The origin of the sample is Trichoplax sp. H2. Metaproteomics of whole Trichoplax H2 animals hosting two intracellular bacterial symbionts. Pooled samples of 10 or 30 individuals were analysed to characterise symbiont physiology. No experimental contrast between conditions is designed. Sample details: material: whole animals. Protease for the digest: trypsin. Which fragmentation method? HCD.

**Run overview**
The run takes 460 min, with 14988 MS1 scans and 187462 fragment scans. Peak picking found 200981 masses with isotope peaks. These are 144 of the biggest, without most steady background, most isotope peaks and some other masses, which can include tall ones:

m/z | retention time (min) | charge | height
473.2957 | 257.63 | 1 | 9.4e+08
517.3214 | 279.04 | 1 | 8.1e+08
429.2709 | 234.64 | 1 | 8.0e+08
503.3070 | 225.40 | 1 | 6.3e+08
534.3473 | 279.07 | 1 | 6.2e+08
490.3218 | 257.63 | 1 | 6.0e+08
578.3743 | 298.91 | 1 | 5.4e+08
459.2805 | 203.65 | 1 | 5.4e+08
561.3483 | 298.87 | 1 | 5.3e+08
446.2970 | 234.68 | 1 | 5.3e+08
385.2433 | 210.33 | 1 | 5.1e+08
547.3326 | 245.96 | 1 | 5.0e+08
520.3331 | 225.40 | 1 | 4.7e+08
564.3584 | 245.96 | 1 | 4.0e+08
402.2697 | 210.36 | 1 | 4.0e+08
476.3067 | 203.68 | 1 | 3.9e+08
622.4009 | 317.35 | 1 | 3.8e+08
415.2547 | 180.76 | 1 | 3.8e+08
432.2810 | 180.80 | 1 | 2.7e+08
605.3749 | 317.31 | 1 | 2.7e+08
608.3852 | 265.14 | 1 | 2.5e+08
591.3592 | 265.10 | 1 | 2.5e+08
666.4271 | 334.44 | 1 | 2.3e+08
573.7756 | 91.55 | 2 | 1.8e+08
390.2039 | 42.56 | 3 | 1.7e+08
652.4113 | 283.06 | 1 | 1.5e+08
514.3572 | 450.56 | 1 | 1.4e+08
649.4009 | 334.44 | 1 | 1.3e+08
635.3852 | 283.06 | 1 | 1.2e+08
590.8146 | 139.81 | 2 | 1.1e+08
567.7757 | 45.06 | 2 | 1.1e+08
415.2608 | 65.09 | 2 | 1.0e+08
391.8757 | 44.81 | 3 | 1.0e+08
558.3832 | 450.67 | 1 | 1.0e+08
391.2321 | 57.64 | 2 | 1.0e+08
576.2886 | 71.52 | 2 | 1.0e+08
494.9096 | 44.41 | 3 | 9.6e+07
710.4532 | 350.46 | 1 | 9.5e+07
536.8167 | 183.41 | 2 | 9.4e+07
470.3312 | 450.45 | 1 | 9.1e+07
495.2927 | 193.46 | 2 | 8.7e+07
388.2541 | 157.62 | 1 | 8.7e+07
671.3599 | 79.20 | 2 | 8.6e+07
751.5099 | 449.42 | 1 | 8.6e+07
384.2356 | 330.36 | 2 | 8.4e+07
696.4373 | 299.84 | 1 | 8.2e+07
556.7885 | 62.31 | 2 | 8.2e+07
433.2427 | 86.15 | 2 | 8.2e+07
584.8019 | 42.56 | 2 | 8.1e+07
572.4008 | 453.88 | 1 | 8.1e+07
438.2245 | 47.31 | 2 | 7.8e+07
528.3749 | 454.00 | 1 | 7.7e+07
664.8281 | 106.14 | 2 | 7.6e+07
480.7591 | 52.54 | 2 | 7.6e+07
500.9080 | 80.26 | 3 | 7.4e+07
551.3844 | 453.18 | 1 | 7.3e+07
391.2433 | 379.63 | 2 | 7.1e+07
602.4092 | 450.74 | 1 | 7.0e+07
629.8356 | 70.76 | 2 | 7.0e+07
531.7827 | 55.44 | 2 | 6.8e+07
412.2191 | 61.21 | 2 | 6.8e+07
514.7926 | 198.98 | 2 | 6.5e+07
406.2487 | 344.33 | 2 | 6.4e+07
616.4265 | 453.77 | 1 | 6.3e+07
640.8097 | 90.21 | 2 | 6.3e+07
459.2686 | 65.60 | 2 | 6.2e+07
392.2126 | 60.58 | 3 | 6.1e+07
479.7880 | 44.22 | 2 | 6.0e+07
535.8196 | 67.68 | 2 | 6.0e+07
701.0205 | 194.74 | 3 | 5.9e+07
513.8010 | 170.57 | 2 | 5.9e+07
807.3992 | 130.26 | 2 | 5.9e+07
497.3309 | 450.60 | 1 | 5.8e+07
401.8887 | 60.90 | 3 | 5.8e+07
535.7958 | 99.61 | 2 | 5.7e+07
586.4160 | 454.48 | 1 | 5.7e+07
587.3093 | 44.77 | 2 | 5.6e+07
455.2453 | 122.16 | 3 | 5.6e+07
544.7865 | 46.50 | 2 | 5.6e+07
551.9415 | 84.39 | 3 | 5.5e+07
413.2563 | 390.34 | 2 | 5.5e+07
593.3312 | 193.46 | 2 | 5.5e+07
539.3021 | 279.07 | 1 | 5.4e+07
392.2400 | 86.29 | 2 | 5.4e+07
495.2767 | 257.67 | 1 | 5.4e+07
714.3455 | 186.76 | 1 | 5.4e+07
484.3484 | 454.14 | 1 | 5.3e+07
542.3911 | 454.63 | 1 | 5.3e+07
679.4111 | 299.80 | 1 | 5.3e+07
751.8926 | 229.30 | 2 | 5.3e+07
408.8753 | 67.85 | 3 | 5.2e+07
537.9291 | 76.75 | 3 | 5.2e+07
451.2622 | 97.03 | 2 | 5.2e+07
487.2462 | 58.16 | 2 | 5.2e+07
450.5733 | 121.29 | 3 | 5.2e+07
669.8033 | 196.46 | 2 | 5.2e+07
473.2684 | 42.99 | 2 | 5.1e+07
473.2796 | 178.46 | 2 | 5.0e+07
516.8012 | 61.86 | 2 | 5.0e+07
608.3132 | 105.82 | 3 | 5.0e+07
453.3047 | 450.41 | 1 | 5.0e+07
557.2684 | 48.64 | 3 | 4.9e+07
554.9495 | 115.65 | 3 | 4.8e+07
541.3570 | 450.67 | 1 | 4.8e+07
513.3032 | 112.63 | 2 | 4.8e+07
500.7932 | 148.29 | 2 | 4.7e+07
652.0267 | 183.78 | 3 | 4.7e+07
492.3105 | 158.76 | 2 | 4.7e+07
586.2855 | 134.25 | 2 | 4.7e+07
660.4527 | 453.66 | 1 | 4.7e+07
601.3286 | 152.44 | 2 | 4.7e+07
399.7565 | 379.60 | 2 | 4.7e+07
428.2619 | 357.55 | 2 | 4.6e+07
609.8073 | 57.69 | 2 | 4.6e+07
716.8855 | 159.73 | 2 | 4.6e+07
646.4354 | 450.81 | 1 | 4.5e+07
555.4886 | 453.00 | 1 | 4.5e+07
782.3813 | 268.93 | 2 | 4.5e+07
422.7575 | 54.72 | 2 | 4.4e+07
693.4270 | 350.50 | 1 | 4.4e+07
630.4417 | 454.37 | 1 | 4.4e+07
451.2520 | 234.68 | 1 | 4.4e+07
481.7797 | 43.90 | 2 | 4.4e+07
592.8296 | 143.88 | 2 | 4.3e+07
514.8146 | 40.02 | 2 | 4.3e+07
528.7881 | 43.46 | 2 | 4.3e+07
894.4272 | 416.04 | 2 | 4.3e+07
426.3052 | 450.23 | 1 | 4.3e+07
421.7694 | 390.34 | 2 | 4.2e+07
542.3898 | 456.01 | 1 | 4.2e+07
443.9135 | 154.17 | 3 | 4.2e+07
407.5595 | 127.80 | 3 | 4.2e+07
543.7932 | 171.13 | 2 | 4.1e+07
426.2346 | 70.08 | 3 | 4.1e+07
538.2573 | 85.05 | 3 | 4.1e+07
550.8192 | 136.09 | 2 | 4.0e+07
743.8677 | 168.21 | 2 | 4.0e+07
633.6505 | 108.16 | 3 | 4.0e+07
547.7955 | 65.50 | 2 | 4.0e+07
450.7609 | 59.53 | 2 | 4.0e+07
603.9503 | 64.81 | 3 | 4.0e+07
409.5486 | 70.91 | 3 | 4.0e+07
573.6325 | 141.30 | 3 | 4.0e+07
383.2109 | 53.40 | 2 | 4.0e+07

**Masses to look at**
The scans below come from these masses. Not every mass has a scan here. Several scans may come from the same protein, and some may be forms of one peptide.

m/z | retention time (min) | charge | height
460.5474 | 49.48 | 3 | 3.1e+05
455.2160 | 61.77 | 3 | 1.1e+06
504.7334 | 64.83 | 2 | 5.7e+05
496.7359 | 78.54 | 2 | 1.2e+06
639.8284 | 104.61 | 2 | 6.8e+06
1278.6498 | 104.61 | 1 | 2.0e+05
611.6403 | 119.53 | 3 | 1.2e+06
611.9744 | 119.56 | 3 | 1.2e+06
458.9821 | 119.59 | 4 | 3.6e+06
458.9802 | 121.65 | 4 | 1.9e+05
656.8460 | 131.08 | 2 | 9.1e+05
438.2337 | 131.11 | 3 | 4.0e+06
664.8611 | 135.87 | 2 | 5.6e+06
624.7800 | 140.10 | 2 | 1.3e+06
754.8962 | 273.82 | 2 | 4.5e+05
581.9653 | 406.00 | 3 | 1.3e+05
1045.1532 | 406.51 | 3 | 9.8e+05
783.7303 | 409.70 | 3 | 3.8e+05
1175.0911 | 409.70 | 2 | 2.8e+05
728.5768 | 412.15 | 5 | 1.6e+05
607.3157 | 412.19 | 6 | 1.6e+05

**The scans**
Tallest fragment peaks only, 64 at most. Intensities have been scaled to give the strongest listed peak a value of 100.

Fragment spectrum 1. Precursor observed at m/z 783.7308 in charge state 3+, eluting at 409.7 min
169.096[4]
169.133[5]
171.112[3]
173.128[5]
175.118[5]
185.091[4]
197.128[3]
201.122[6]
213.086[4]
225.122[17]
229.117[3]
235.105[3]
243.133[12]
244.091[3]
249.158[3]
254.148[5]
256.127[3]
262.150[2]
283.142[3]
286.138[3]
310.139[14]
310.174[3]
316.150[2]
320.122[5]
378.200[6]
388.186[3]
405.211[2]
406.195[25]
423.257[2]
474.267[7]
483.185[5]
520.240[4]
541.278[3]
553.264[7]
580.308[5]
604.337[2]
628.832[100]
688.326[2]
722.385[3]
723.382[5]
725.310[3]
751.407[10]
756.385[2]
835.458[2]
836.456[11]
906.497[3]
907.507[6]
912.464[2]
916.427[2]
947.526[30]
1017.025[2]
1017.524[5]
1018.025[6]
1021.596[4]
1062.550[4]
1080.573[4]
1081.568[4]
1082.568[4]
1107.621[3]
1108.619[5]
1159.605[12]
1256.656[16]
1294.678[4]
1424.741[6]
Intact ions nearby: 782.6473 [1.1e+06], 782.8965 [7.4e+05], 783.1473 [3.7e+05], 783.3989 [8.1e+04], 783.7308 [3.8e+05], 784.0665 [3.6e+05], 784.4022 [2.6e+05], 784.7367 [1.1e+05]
Matches:
* [Acetyl]-SLYFGDISPAPPDPVFNITTR (confidence 99%)
Protein: Aspartate aminotransferase (TRIADDRAFT_51058, B3SB31, Trichoplax adhaerens)
Assigned peaks: 169.10 = int(PA); 169.13 = int(PV-CO); 173.13 = int(IS-CO); 175.12 = y1; 185.09 = int(SP); 197.13 = int(PV); 201.12 = int(IS); 213.09 = int(PD); 225.12 = b2-H2O; 229.12 = int(DI); 243.13 = b2; 256.13 = int(SPA); 286.14 = int(GDI); 310.14 = int(PPD); 316.15 = int(DIS); 320.12 = int(FGD); 378.20 = a3; 388.19 = b3-H2O; 406.20 = b3; 474.27 = y8++; 483.19 = int(YFGD); 553.26 = b4; 580.31 = y10++; 604.34 = y5; 628.83 = y11++; 725.31 = b6; 751.41 = y6; 756.39 = y14++; 947.53 = y8; 1062.55 = y9; 1159.61 = y10; 1256.66 = y11; 1424.74 = y13

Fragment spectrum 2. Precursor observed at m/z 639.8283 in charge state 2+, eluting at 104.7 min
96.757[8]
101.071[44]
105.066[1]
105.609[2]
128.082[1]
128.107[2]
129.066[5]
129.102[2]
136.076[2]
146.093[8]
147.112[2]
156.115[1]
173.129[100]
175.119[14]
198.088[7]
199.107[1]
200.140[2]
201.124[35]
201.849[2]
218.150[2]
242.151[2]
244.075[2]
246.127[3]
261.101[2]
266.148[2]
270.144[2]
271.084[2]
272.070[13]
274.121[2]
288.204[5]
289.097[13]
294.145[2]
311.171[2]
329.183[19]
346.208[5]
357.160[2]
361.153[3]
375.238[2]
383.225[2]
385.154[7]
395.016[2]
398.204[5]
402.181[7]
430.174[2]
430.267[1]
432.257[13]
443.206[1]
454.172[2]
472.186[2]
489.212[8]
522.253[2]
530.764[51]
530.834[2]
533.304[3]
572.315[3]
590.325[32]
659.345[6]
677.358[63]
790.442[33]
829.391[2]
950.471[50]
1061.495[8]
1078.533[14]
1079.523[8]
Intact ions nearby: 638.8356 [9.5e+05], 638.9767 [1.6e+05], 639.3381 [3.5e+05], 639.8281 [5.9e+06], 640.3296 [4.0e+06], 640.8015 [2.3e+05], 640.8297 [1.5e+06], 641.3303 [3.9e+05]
Matches:
* SIQC[Carbamidomethyl]LSGTGSIR (confidence 99%)
Protein: Aspartate aminotransferase (TRIADDRAFT_51058, B3SB31, Trichoplax adhaerens)
Assigned peaks: 101.07 = imm. Q; 173.13 = a2; 175.12 = y1; 201.12 = b2; 242.15 = int(IQ); 246.13 = int(C[Carbamidomethyl]L-CO); 261.10 = int(QC[Carbamidomethyl]-CO); 274.12 = int(C[Carbamidomethyl]L); 288.20 = y2; 289.10 = int(QC[Carbamidomethyl]); 311.17 = b3-H2O; 329.18 = b3; 361.15 = int(C[Carbamidomethyl]LS); 375.24 = y3; 402.18 = int(IQC[Carbamidomethyl]); 432.26 = y4; 472.19 = b4-NH3; 489.21 = b4; 530.76 = y10-H2O++; 533.30 = y5; 572.32 = y6-H2O; 590.33 = y6; 659.35 = y7-H2O; 677.36 = y7; 790.44 = y8; 829.39 = b8-H2O; 950.47 = y9; 1078.53 = y10

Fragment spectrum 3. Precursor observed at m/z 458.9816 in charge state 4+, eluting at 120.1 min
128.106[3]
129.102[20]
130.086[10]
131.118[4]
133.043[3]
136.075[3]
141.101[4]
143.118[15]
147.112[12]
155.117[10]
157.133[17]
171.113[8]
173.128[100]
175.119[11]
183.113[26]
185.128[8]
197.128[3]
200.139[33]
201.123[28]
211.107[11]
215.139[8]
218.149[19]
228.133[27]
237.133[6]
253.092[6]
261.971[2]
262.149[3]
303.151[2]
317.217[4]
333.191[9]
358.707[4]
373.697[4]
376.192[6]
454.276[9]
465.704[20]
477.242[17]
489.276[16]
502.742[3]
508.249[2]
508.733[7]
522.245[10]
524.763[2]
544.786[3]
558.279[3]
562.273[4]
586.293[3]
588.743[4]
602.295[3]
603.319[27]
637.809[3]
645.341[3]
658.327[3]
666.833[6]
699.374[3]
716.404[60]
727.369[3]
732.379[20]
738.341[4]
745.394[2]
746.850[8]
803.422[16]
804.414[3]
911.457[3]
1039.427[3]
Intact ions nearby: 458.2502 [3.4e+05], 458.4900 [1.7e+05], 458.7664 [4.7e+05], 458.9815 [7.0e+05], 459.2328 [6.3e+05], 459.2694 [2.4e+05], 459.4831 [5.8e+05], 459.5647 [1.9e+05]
Matches:
* INIC[Carbamidomethyl]GLNHDNIDHVAK (confidence 99%)
Protein: Aspartate aminotransferase (TRIADDRAFT_51058, B3SB31, Trichoplax adhaerens)
Assigned peaks: 129.10 = y1-H2O; 130.09 = y1-NH3; 133.04 = imm. C(cam); 147.11 = y1; 200.14 = a2; 201.12 = y2-NH3; 211.11 = b2-NH3; 218.15 = y2; 228.13 = b2; 317.22 = y3; 454.28 = y4; 524.76 = y9++; 658.33 = y12-NH3++; 666.83 = y12++; 738.34 = y13-NH3++; 746.85 = y13++; 911.46 = y8
Apparently also in the isolation window: SILNLNSR, 2+, precursor 458.77. Ions: 175.12 = y1; 262.15 = y2; 376.19 = y3; 489.28 = y4; 603.32 = y5; 716.40 = y6

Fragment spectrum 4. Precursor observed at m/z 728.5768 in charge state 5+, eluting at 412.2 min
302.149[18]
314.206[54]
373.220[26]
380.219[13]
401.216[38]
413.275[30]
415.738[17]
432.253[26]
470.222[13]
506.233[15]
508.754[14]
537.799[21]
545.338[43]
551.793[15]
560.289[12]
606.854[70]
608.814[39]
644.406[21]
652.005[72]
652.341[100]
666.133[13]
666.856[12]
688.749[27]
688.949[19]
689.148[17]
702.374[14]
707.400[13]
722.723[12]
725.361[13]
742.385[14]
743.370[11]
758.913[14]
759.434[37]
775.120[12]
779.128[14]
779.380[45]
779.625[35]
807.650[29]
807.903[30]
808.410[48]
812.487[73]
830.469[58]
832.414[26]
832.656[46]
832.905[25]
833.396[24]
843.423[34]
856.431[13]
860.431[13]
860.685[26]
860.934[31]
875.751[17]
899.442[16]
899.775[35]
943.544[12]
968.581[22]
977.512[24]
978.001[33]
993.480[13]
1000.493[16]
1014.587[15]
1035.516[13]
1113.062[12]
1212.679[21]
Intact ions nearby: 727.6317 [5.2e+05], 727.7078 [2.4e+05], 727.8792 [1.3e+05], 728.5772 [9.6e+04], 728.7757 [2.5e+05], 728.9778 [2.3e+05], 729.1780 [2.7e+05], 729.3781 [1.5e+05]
Matches:
* SIIVLHAC[Carbamidomethyl]AHNPTGVDPNREQWEAIADVIKER (confidence 90%)
Protein: Aspartate aminotransferase (TRIADDRAFT_51058, B3SB31, Trichoplax adhaerens)
Assigned peaks: 314.21 = b3; 380.22 = y6++; 413.28 = b4; 415.74 = y7++; 432.25 = y3; 470.22 = int(PTGVD); 545.34 = y4; 551.79 = b10++; 608.81 = b11++; 644.41 = y5; 652.01 = y16+++; 652.34 = y16+++ 13C; 742.39 = y19+++; 759.43 = y6; 808.41 = y21+++; 830.47 = y7; 843.42 = b16++; 875.75 = b23+++; 899.44 = b24+++; 899.78 = b24+++ 13C; 943.54 = y8; 977.51 = y16++; 1014.59 = y9; 1113.06 = y19++

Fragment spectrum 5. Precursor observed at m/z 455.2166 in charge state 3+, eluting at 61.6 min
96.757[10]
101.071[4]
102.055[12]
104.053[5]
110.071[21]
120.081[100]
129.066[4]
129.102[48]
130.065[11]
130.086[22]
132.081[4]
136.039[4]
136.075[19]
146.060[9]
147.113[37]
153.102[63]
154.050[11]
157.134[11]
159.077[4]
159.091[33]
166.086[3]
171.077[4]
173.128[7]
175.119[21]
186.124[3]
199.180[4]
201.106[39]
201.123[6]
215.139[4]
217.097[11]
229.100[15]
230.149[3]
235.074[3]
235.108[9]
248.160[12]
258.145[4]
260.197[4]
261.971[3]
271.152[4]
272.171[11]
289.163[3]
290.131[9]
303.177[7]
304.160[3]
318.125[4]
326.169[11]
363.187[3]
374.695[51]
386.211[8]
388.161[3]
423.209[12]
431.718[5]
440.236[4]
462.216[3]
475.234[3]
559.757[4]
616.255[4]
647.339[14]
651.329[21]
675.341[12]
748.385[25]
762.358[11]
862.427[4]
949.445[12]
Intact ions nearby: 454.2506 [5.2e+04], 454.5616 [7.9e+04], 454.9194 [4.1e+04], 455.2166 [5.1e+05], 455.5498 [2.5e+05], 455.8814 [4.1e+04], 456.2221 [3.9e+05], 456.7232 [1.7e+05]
Matches:
* PMWSNPPNHGAR (confidence 99%)
Protein: Aspartate aminotransferase (TRIADDRAFT_51058, B3SB31, Trichoplax adhaerens)
Assigned peaks: 104.05 = imm. M; 110.07 = imm. H; 159.09 = imm. W; 175.12 = y1; 201.11 = a2; 229.10 = b2; 303.18 = y3; 326.17 = y6++; 374.70 = y7++; 388.16 = int(WSN); 423.21 = y4-NH3; 431.72 = y8++; 440.24 = y4; 475.23 = y9++; 616.26 = b5; 651.33 = y6; 748.39 = y7; 862.43 = y8

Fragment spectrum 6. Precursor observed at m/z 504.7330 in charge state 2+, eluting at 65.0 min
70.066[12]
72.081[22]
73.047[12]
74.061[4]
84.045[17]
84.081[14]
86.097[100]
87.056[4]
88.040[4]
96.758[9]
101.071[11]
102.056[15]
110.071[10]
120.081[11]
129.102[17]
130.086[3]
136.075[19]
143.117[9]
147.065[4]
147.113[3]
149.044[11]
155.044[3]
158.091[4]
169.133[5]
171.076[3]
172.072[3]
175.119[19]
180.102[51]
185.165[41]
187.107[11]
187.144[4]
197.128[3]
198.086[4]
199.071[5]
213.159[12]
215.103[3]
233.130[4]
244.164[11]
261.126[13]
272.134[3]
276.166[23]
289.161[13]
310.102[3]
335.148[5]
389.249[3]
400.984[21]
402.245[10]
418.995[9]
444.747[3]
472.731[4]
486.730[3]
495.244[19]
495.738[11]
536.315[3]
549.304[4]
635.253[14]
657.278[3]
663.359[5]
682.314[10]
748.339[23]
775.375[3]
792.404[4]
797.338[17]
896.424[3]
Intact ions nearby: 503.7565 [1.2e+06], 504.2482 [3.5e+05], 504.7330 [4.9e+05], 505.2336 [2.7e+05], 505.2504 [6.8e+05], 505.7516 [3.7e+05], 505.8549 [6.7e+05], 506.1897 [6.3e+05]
Matches:
* LM[Oxidation]LGNEC[Carbamidomethyl]R (confidence 95%)
Protein: Aspartate aminotransferase (TRIADDRAFT_51058, B3SB31, Trichoplax adhaerens)
Assigned peaks: 84.05 = imm. E-H2O; 86.10 = imm. L/I; 87.06 = imm. N; 102.06 = imm. E; 158.09 = y1-NH3; 175.12 = y1; 197.13 = b2-CH4SO; 233.13 = a2; 261.13 = b2; 335.15 = y2; 472.73 = p-CH4SO++; 635.25 = y5; 748.34 = y6

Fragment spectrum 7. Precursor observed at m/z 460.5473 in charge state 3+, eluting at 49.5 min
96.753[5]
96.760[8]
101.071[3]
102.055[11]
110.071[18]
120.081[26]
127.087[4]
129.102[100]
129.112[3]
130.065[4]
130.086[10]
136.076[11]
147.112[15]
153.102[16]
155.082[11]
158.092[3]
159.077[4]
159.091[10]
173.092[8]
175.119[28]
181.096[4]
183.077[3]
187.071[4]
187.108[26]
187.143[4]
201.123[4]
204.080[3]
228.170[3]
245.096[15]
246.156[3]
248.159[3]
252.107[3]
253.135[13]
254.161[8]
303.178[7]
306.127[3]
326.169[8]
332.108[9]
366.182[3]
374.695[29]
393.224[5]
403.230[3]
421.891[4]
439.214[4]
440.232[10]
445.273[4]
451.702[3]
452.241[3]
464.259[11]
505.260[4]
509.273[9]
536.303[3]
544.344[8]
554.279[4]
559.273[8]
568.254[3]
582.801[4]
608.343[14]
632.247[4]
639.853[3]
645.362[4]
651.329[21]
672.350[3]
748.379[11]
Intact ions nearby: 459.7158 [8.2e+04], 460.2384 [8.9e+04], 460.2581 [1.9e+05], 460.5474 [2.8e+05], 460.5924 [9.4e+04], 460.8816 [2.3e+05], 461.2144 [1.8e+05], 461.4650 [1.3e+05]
Relative to scan 5, the neutral mass is about 15.99 Da heavier. The peaks in common include scan 5's y1, y3, y4, y6, y6++, y7 and y7++. Moved by the same mass: scan 5's b2 to 245.10, b5 to 632.25.
Matches:
* PM[Oxidation]WSNPPNHGAR (confidence 99%)
Protein: Aspartate aminotransferase (TRIADDRAFT_51058, B3SB31, Trichoplax adhaerens)
Assigned peaks: 110.07 = imm. H; 129.11 = imm. R; 158.09 = y1-NH3; 159.09 = imm. W; 175.12 = y1; 181.10 = b2-CH4SO; 245.10 = b2; 246.16 = y2; 303.18 = y3; 326.17 = y6++; 366.18 = y7-NH3++; 374.70 = y7++; 439.21 = p-CH4SO+++; 440.23 = y4; 554.28 = y5; 559.27 = y10-H2O++; 568.25 = b5-CH4SO; 632.25 = b5; 651.33 = y6; 748.38 = y7

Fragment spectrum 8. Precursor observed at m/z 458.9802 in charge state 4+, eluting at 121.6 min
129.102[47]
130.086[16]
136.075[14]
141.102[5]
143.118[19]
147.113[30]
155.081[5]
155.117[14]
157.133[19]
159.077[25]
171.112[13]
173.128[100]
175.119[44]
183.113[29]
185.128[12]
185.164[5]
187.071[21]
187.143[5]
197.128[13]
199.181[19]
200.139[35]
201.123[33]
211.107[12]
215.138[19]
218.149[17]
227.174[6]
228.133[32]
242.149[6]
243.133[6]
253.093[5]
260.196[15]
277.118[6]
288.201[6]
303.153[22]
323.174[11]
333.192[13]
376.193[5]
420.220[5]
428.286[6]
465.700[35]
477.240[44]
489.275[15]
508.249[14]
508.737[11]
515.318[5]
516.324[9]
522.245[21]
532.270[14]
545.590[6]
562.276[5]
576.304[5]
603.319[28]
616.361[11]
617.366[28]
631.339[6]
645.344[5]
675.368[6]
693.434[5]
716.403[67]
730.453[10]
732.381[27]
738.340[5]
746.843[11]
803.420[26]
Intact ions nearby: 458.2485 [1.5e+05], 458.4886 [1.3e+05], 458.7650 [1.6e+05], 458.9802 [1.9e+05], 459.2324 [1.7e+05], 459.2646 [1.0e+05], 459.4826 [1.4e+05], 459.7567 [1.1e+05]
The same precursor as scan 3, but 2 min later. Recurring here: that scan's b2, y1, y2 and y13++.
Matches:
* INIC[Carbamidomethyl]GLNHDNIDHVAK (confidence 90%)
Protein: Aspartate aminotransferase (TRIADDRAFT_51058, B3SB31, Trichoplax adhaerens)
Assigned peaks: 129.10 = y1-H2O; 130.09 = y1-NH3; 147.11 = y1; 200.14 = a2; 201.12 = y2-NH3; 211.11 = b2-NH3; 218.15 = y2; 228.13 = b2; 738.34 = y13-NH3++; 746.84 = y13++

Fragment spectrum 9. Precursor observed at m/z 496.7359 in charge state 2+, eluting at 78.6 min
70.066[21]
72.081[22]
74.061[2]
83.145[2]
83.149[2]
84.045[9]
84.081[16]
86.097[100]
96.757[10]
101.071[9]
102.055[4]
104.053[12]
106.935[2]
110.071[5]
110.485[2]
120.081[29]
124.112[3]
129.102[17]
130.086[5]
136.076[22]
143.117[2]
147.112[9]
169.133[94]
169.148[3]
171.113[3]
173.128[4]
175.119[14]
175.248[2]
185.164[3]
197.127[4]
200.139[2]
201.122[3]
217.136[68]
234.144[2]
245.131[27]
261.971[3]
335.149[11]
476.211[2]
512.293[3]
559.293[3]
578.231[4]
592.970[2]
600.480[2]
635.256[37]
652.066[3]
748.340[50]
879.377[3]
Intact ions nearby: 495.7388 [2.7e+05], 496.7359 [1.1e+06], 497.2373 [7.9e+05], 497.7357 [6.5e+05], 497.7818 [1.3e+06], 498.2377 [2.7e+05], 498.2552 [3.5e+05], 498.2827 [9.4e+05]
Compared with scan 6, this peptide measures about 15.99 Da lighter. Shared peaks include that scan's y1, y2, y5 and y6. Shifted by that mass: scan 6's b2 to 245.13.
Matches:
* LMLGNEC[Carbamidomethyl]R (confidence 99%)
Protein: Aspartate aminotransferase (TRIADDRAFT_51058, B3SB31, Trichoplax adhaerens)
Assigned peaks: 84.05 = imm. E-H2O; 86.10 = imm. L/I; 102.06 = imm. E; 104.05 = imm. M; 143.12 = int(LG-CO); 171.11 = int(LG); 175.12 = y1; 217.14 = a2; 245.13 = b2; 335.15 = y2; 578.23 = y4; 635.26 = y5; 748.34 = y6; 879.38 = y7

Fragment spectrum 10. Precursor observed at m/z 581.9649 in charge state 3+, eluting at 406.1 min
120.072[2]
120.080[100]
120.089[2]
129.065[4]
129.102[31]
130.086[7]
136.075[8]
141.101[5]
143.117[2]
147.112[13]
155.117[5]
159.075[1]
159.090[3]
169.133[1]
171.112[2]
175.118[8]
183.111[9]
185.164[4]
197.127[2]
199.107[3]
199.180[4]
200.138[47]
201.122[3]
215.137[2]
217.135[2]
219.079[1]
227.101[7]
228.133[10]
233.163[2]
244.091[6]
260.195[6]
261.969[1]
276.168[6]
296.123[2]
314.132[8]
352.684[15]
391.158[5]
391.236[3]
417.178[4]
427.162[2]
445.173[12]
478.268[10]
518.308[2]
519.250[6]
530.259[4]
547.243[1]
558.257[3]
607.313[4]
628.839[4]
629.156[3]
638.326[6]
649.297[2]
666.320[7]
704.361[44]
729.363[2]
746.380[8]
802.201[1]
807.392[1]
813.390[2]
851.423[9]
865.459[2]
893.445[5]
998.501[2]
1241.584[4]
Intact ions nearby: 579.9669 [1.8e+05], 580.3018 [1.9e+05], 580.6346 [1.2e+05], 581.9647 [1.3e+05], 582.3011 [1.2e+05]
Matches:
* NIFKNEFFPESMIK (confidence 99%)
Protein: Aspartate aminotransferase (TRIADDRAFT_51058, B3SB31, Trichoplax adhaerens)
Assigned peaks: 120.08 = imm. F; 129.10 = y1-H2O; 130.09 = y1-NH3; 147.11 = y1; 199.11 = int(PE-CO); 200.14 = a2; 219.08 = int(SM); 227.10 = int(PE); 228.13 = b2; 244.09 = int(NE); 260.20 = y2; 276.17 = int(FK); 296.12 = int(PES-H2O); 314.13 = int(PES); 352.68 = y6++; 391.16 = int(NEF); 391.24 = y3; 445.17 = int(PESM); 478.27 = y4; 519.25 = int(FKNE); 558.26 = int(PESMI); 607.31 = y5; 704.36 = y6; 746.38 = b6; 851.42 = y7; 893.45 = b7; 998.50 = y8; 1241.58 = y10

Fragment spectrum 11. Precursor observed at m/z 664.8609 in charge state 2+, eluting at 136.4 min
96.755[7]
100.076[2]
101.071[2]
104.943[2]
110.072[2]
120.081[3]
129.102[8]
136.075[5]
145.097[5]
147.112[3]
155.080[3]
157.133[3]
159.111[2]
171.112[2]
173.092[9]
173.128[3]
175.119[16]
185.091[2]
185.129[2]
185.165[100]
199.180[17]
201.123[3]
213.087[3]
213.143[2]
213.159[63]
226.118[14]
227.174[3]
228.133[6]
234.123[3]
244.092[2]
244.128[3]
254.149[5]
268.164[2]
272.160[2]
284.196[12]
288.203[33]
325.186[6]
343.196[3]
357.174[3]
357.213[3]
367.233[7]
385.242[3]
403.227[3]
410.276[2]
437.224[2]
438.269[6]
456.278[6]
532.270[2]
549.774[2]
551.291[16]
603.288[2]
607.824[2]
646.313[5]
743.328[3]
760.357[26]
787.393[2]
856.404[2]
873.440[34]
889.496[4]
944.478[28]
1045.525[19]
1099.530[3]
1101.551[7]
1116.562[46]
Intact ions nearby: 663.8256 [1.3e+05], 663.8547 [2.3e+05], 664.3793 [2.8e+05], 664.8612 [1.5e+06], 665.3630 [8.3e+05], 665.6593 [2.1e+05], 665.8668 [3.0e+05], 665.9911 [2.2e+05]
Matches:
* IVATALNNEDLR (confidence 99%)
Protein: Aspartate aminotransferase (TRIADDRAFT_51058, B3SB31, Trichoplax adhaerens)
Assigned peaks: 145.10 = int(AT-CO); 155.08 = int(AT-H2O); 157.13 = int(AL-CO); 171.11 = int(VA); 173.09 = int(AT); 175.12 = y1; 185.13 = int(AL); 185.17 = a2; 213.16 = b2; 226.12 = int(ATA-H2O); 228.13 = int(LN); 244.09 = int(NE); 244.13 = int(ATA); 254.15 = int(VAT-H2O); 272.16 = int(VAT); 284.20 = b3; 288.20 = y2; 343.20 = int(VATA); 357.21 = int(ATAL); 367.23 = b4-H2O; 385.24 = b4; 403.23 = y3; 437.22 = y7++; 438.27 = b5-H2O; 456.28 = b5; 532.27 = y4; 549.77 = y10-H2O++; 646.31 = y5; 743.33 = y6-NH3; 760.36 = y6; 873.44 = y7; 944.48 = y8; 1045.53 = y9; 1099.53 = y10-NH3; 1116.56 = y10

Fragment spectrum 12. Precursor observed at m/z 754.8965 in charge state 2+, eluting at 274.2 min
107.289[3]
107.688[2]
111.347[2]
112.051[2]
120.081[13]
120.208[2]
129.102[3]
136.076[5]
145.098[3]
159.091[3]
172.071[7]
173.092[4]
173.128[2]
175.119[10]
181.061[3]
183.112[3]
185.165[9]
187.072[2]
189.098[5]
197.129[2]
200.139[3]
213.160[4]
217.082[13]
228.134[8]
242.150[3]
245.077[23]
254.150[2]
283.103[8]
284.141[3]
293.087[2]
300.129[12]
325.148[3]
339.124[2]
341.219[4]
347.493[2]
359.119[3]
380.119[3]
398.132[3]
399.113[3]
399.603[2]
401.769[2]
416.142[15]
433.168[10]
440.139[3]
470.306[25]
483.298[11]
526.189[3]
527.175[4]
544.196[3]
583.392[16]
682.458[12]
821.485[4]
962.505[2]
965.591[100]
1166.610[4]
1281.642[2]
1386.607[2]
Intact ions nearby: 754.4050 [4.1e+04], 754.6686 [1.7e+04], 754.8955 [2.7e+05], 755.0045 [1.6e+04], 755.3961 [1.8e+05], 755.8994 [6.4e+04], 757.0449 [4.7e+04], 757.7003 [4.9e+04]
Matches:
* DENGQPWVLPVVR (confidence 99%)
Protein: Aspartate aminotransferase (TRIADDRAFT_51058, B3SB31, Trichoplax adhaerens)
Assigned peaks: 159.09 = imm. W; 172.07 = int(NG); 175.12 = y1; 185.17 = int(VL-CO); 197.13 = int(PV); 213.16 = int(VL); 217.08 = a2; 245.08 = b2; 284.14 = int(PW); 300.13 = int(NGQ); 359.12 = b3; 398.13 = b4-H2O; 399.11 = b4-NH3; 416.14 = b4; 470.31 = y4; 483.30 = y8++; 526.19 = b5-H2O; 527.18 = b5-NH3; 544.20 = b5; 583.39 = y5; 682.46 = y6; 965.59 = y8

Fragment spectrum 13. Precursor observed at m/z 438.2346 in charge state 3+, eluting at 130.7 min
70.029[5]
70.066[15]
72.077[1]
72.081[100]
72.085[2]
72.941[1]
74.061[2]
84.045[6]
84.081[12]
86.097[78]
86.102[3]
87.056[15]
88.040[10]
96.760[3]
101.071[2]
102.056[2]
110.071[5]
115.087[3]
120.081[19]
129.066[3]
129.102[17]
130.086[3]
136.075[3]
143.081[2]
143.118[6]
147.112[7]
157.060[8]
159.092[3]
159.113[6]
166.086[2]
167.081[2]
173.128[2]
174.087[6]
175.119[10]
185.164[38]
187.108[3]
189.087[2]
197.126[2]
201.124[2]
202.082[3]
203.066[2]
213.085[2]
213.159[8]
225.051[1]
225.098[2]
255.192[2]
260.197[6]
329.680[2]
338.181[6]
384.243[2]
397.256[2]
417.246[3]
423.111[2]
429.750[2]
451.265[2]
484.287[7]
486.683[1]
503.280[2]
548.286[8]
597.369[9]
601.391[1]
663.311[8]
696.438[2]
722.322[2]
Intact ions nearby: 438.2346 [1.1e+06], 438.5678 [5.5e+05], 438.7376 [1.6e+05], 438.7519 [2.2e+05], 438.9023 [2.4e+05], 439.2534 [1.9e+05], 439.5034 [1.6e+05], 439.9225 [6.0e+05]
Matches:
* NSSDAAAVLSHLK (confidence 99%)
Protein: Aspartate aminotransferase (TRIADDRAFT_51058, B3SB31, Trichoplax adhaerens)
Assigned peaks: 72.08 = imm. V; 74.06 = y1++; 84.08 = imm. K-NH3; 86.10 = imm. L/I; 87.06 = a1; 88.04 = imm. D; 110.07 = imm. H; 115.09 = int(AA-CO); 129.10 = y1-H2O; 130.09 = y1-NH3; 143.08 = int(AA); 147.11 = y1; 173.13 = int(LS-CO); 174.09 = a2; 185.16 = int(VL-CO); 201.12 = int(LS); 202.08 = b2; 203.07 = int(SD); 213.16 = int(VL); 225.10 = int(SH); 260.20 = y2; 338.18 = int(LSH); 384.24 = y7++; 397.26 = y3; 451.27 = int(LSHL); 484.29 = y4; 597.37 = y5; 696.44 = y6

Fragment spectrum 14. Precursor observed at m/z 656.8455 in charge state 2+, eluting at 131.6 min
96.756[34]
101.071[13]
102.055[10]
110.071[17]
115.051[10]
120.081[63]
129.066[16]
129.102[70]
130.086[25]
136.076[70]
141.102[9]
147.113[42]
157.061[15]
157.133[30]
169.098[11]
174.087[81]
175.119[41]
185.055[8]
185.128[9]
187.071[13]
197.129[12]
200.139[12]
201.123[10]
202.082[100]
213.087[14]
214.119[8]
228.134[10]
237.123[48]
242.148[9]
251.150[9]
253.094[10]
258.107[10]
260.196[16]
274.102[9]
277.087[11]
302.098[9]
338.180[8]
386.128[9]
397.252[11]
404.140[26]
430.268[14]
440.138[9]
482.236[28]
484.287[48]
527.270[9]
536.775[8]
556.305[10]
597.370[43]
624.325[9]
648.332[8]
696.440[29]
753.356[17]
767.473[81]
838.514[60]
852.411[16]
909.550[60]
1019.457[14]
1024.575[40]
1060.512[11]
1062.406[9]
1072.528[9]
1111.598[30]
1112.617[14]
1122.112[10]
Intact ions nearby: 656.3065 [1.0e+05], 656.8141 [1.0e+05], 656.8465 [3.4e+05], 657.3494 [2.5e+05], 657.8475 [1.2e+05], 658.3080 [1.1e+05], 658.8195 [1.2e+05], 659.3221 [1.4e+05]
Same neutral mass as scan 13, at another charge. Recurring here: scan 13's b2, y1, y2, y3, y4, y5 and y6.
Matches:
* NSSDAAAVLSHLK (confidence 99%)
Protein: Aspartate aminotransferase (TRIADDRAFT_51058, B3SB31, Trichoplax adhaerens)
Assigned peaks: 110.07 = imm. H; 129.10 = y1-H2O; 130.09 = y1-NH3; 147.11 = y1; 174.09 = a2; 185.06 = b2-NH3; 187.07 = int(DA); 201.12 = int(LS); 202.08 = b2; 214.12 = int(AAA); 242.15 = int(AAV); 251.15 = int(HL); 258.11 = int(DAA); 260.20 = y2; 274.10 = int(SDA); 338.18 = int(LSH); 386.13 = b4-H2O; 397.25 = y3; 404.14 = b4; 484.29 = y4; 556.31 = y11++; 597.37 = y5; 648.33 = p-NH3++; 696.44 = y6; 767.47 = y7; 838.51 = y8; 909.55 = y9; 1024.58 = y10; 1111.60 = y11

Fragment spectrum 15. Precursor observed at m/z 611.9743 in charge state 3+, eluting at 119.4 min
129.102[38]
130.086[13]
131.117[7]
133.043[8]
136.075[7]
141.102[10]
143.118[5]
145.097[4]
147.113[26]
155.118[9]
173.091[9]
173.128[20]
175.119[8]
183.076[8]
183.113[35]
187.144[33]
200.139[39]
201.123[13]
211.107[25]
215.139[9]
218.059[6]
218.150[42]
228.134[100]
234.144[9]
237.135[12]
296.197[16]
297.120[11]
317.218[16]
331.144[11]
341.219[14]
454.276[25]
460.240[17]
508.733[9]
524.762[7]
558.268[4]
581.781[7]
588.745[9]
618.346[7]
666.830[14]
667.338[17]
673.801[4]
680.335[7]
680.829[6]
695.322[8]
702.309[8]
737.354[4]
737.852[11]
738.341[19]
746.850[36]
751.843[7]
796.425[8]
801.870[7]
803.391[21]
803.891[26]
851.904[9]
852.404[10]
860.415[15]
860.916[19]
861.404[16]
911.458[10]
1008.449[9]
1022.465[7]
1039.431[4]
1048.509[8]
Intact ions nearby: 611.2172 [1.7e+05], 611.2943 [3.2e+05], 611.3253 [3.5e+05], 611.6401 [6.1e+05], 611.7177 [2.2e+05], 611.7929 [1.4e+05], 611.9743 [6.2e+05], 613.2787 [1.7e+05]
Matches:
* INIC[Carbamidomethyl]GLNHDNIDHVAK picked at isotope +1 (confidence 99%)
Protein: Aspartate aminotransferase (TRIADDRAFT_51058, B3SB31, Trichoplax adhaerens)
Assigned peaks: 129.10 = y1-H2O; 130.09 = y1-NH3; 133.04 = imm. C(cam); 147.11 = y1; 200.14 = a2; 201.12 = y2-NH3; 211.11 = b2-NH3; 218.06 = int(C[Carbamidomethyl]G); 218.15 = y2; 228.13 = b2; 237.14 = int(HV); 317.22 = y3; 331.14 = int(IC[Carbamidomethyl]G); 341.22 = b3; 454.28 = y4; 524.76 = y9++; 558.27 = b5; 581.78 = y10++; 666.83 = y12++; 737.85 = y13-H2O++; 738.34 = y13-NH3++; 746.85 = y13++; 796.43 = y7; 803.39 = y14++; 803.89 = y14++ 13C; 851.90 = y15-NH3++; 852.40 = y15-NH3++ 13C; 860.42 = y15++; 860.92 = y15++ 13C; 911.46 = y8; 1048.51 = y9

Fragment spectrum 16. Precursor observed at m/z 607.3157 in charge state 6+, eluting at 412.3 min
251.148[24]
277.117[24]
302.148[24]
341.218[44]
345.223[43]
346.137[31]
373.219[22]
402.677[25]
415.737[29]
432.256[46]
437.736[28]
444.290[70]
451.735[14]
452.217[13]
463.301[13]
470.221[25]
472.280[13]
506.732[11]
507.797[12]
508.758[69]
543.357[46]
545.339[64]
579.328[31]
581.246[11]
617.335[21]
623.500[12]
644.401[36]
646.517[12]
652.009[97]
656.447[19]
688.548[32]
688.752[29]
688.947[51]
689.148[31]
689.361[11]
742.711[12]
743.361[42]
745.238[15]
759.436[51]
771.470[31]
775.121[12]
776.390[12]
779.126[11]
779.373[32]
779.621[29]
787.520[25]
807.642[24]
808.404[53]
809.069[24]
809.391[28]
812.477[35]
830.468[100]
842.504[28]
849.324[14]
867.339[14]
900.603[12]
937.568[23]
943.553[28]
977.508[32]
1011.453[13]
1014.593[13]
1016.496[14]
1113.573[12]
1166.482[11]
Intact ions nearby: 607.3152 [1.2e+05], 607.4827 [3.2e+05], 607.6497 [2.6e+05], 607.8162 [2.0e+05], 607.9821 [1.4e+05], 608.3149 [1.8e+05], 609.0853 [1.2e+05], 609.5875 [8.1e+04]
Same neutral mass as scan 4, at another charge and at about the same time. Recurring here: that scan's y6, y7, y7++, y8, y9, y16++, y16+++ and y21+++.
Matches:
* SIIVLHAC[Carbamidomethyl]AHNPTGVDPNREQWEAIADVIKER (confidence 90%)
Protein: Aspartate aminotransferase (TRIADDRAFT_51058, B3SB31, Trichoplax adhaerens)
Assigned peaks: 415.74 = y7++; 432.26 = y3; 463.30 = int(IVLH); 470.22 = int(PTGVD); 472.28 = y8++; 507.80 = y9++; 545.34 = y4; 644.40 = y5; 652.01 = y16+++; 759.44 = y6; 808.40 = y21+++; 830.47 = y7; 943.55 = y8; 977.51 = y16++; 1014.59 = y9

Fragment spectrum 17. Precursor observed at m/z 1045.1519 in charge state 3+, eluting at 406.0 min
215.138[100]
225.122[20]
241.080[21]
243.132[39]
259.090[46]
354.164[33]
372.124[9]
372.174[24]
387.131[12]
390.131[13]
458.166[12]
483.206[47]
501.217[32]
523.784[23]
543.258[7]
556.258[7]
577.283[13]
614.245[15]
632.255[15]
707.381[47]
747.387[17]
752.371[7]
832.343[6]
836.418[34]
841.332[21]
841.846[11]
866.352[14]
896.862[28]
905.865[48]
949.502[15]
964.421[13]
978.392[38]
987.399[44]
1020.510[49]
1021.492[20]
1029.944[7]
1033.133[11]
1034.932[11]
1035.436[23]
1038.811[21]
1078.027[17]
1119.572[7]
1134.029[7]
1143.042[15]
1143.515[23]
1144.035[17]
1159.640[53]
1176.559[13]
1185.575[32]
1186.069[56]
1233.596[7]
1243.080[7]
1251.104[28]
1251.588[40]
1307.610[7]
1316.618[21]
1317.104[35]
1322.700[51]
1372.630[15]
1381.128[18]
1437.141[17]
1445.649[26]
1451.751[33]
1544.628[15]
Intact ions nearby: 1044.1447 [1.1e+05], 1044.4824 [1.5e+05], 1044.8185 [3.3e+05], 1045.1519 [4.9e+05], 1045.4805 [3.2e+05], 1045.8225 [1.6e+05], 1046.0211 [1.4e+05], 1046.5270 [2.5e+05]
Matches:
* EIEEMMSQDHSLNHEYLPIEGLQSFR picked at isotope +1 (confidence 99%)
Protein: Aspartate aminotransferase (TRIADDRAFT_51058, B3SB31, Trichoplax adhaerens)
Assigned peaks: 215.14 = a2; 225.12 = b2-H2O; 241.08 = int(EE-H2O); 243.13 = b2; 259.09 = int(EE); 354.16 = b3-H2O; 372.17 = b3; 390.13 = int(EEM); 483.21 = b4-H2O; 501.22 = b4; 523.78 = y9++; 614.25 = b5-H2O; 632.26 = b5; 707.38 = y6; 832.34 = b14-H2O++; 836.42 = y7; 896.86 = b15-H2O++; 905.87 = b15++; 949.50 = y8; 978.39 = b8; 987.40 = b16++; 1020.51 = y17++; 1034.93 = b17-H2O++; 1035.44 = b17-NH3++; 1038.81 = p-H2O+++; 1078.03 = y18++; 1159.64 = y10; 1176.56 = y20-H2O++; 1185.58 = y20++; 1186.07 = y20++ 13C; 1251.10 = y21++; 1307.61 = y22-H2O++; 1316.62 = y22++; 1322.70 = y11; 1372.63 = y23-NH3++; 1381.13 = y23++; 1437.14 = y24-NH3++; 1445.65 = y24++; 1451.75 = y12; 1544.63 = b13

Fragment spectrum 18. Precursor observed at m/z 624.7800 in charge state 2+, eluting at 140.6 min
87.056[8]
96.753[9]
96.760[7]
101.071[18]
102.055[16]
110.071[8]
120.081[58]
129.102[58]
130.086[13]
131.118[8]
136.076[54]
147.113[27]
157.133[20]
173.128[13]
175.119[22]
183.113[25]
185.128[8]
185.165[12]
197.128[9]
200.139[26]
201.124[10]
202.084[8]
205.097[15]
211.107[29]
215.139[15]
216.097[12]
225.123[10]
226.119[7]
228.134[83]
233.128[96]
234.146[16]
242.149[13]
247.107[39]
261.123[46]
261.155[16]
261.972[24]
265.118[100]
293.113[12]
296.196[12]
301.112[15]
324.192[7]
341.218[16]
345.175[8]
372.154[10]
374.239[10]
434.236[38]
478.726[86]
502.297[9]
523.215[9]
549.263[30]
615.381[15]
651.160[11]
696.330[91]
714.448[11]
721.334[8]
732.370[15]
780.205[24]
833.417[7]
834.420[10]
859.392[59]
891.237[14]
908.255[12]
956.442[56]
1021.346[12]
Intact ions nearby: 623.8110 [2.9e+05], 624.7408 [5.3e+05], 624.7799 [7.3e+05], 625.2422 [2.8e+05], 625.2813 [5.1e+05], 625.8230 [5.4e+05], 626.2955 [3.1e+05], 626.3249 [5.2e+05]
Matches:
* EYPYFDSATR (confidence 99%)
Protein: Aspartate aminotransferase (TRIADDRAFT_51058, B3SB31, Trichoplax adhaerens)
Assigned peaks: 102.06 = a1; 120.08 = imm. F; 136.08 = imm. Y; 175.12 = y1; 233.13 = int(YP-CO); 261.12 = int(YP); 265.12 = a2; 293.11 = b2; 372.15 = b3-H2O; 434.24 = y4; 478.73 = y8++; 523.22 = int(PYFD); 549.26 = y5; 696.33 = y6; 859.39 = y7; 956.44 = y8
Apparently also in the isolation window: FGSNQVLQLNK, 2+, precursor 624.34. Ions: 147.11 = y1; 205.10 = b2; 261.16 = y2; 374.24 = y3; 502.30 = y4; 615.38 = y5; 714.45 = y6

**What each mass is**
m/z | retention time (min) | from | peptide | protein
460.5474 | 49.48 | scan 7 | PM[Oxidation]WSNPPNHGAR | Aspartate aminotransferase (B3SB31)
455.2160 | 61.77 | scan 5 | PMWSNPPNHGAR | Aspartate aminotransferase (B3SB31)
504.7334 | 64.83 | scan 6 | LM[Oxidation]LGNEC[Carbamidomethyl]R | Aspartate aminotransferase (B3SB31)
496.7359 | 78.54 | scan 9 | LMLGNEC[Carbamidomethyl]R | Aspartate aminotransferase (B3SB31)
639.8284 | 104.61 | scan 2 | SIQC[Carbamidomethyl]LSGTGSIR | Aspartate aminotransferase (B3SB31)
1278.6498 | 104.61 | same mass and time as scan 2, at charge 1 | SIQC[Carbamidomethyl]LSGTGSIR | Aspartate aminotransferase (B3SB31)
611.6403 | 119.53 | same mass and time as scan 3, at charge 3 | INIC[Carbamidomethyl]GLNHDNIDHVAK | Aspartate aminotransferase (B3SB31)
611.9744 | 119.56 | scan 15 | INIC[Carbamidomethyl]GLNHDNIDHVAK picked at isotope +1 | Aspartate aminotransferase (B3SB31)
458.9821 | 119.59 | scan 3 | INIC[Carbamidomethyl]GLNHDNIDHVAK | Aspartate aminotransferase (B3SB31)
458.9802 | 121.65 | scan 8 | INIC[Carbamidomethyl]GLNHDNIDHVAK | Aspartate aminotransferase (B3SB31)
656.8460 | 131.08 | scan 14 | NSSDAAAVLSHLK | Aspartate aminotransferase (B3SB31)
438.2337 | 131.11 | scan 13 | NSSDAAAVLSHLK | Aspartate aminotransferase (B3SB31)
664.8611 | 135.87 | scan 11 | IVATALNNEDLR | Aspartate aminotransferase (B3SB31)
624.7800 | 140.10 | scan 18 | EYPYFDSATR | Aspartate aminotransferase (B3SB31)
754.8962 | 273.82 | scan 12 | DENGQPWVLPVVR | Aspartate aminotransferase (B3SB31)
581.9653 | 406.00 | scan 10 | NIFKNEFFPESMIK | Aspartate aminotransferase (B3SB31)
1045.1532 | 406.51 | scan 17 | EIEEMMSQDHSLNHEYLPIEGLQSFR picked at isotope +1 | Aspartate aminotransferase (B3SB31)
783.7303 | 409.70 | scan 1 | [Acetyl]-SLYFGDISPAPPDPVFNITTR | Aspartate aminotransferase (B3SB31)
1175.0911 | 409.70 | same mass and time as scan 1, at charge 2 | [Acetyl]-SLYFGDISPAPPDPVFNITTR | Aspartate aminotransferase (B3SB31)
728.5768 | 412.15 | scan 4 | SIIVLHAC[Carbamidomethyl]AHNPTGVDPNREQWEAIADVIKER | Aspartate aminotransferase (B3SB31)
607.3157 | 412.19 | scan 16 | SIIVLHAC[Carbamidomethyl]AHNPTGVDPNREQWEAIADVIKER | Aspartate aminotransferase (B3SB31)

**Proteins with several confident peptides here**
- Scans 1, 2, 3, 4, 5, 6, 7, 8, 9, 10, 11, 12, 13, 14, 15, 16, 17 and 18: 12 peptides of Aspartate aminotransferase (TRIADDRAFT_51058, B3SB31, Trichoplax adhaerens). These scans cover residues 2-22, 41-79, 85-92, 101-112, 139-162, 180-211, 272-284, 289-312 and 383-398 of its 409 residues.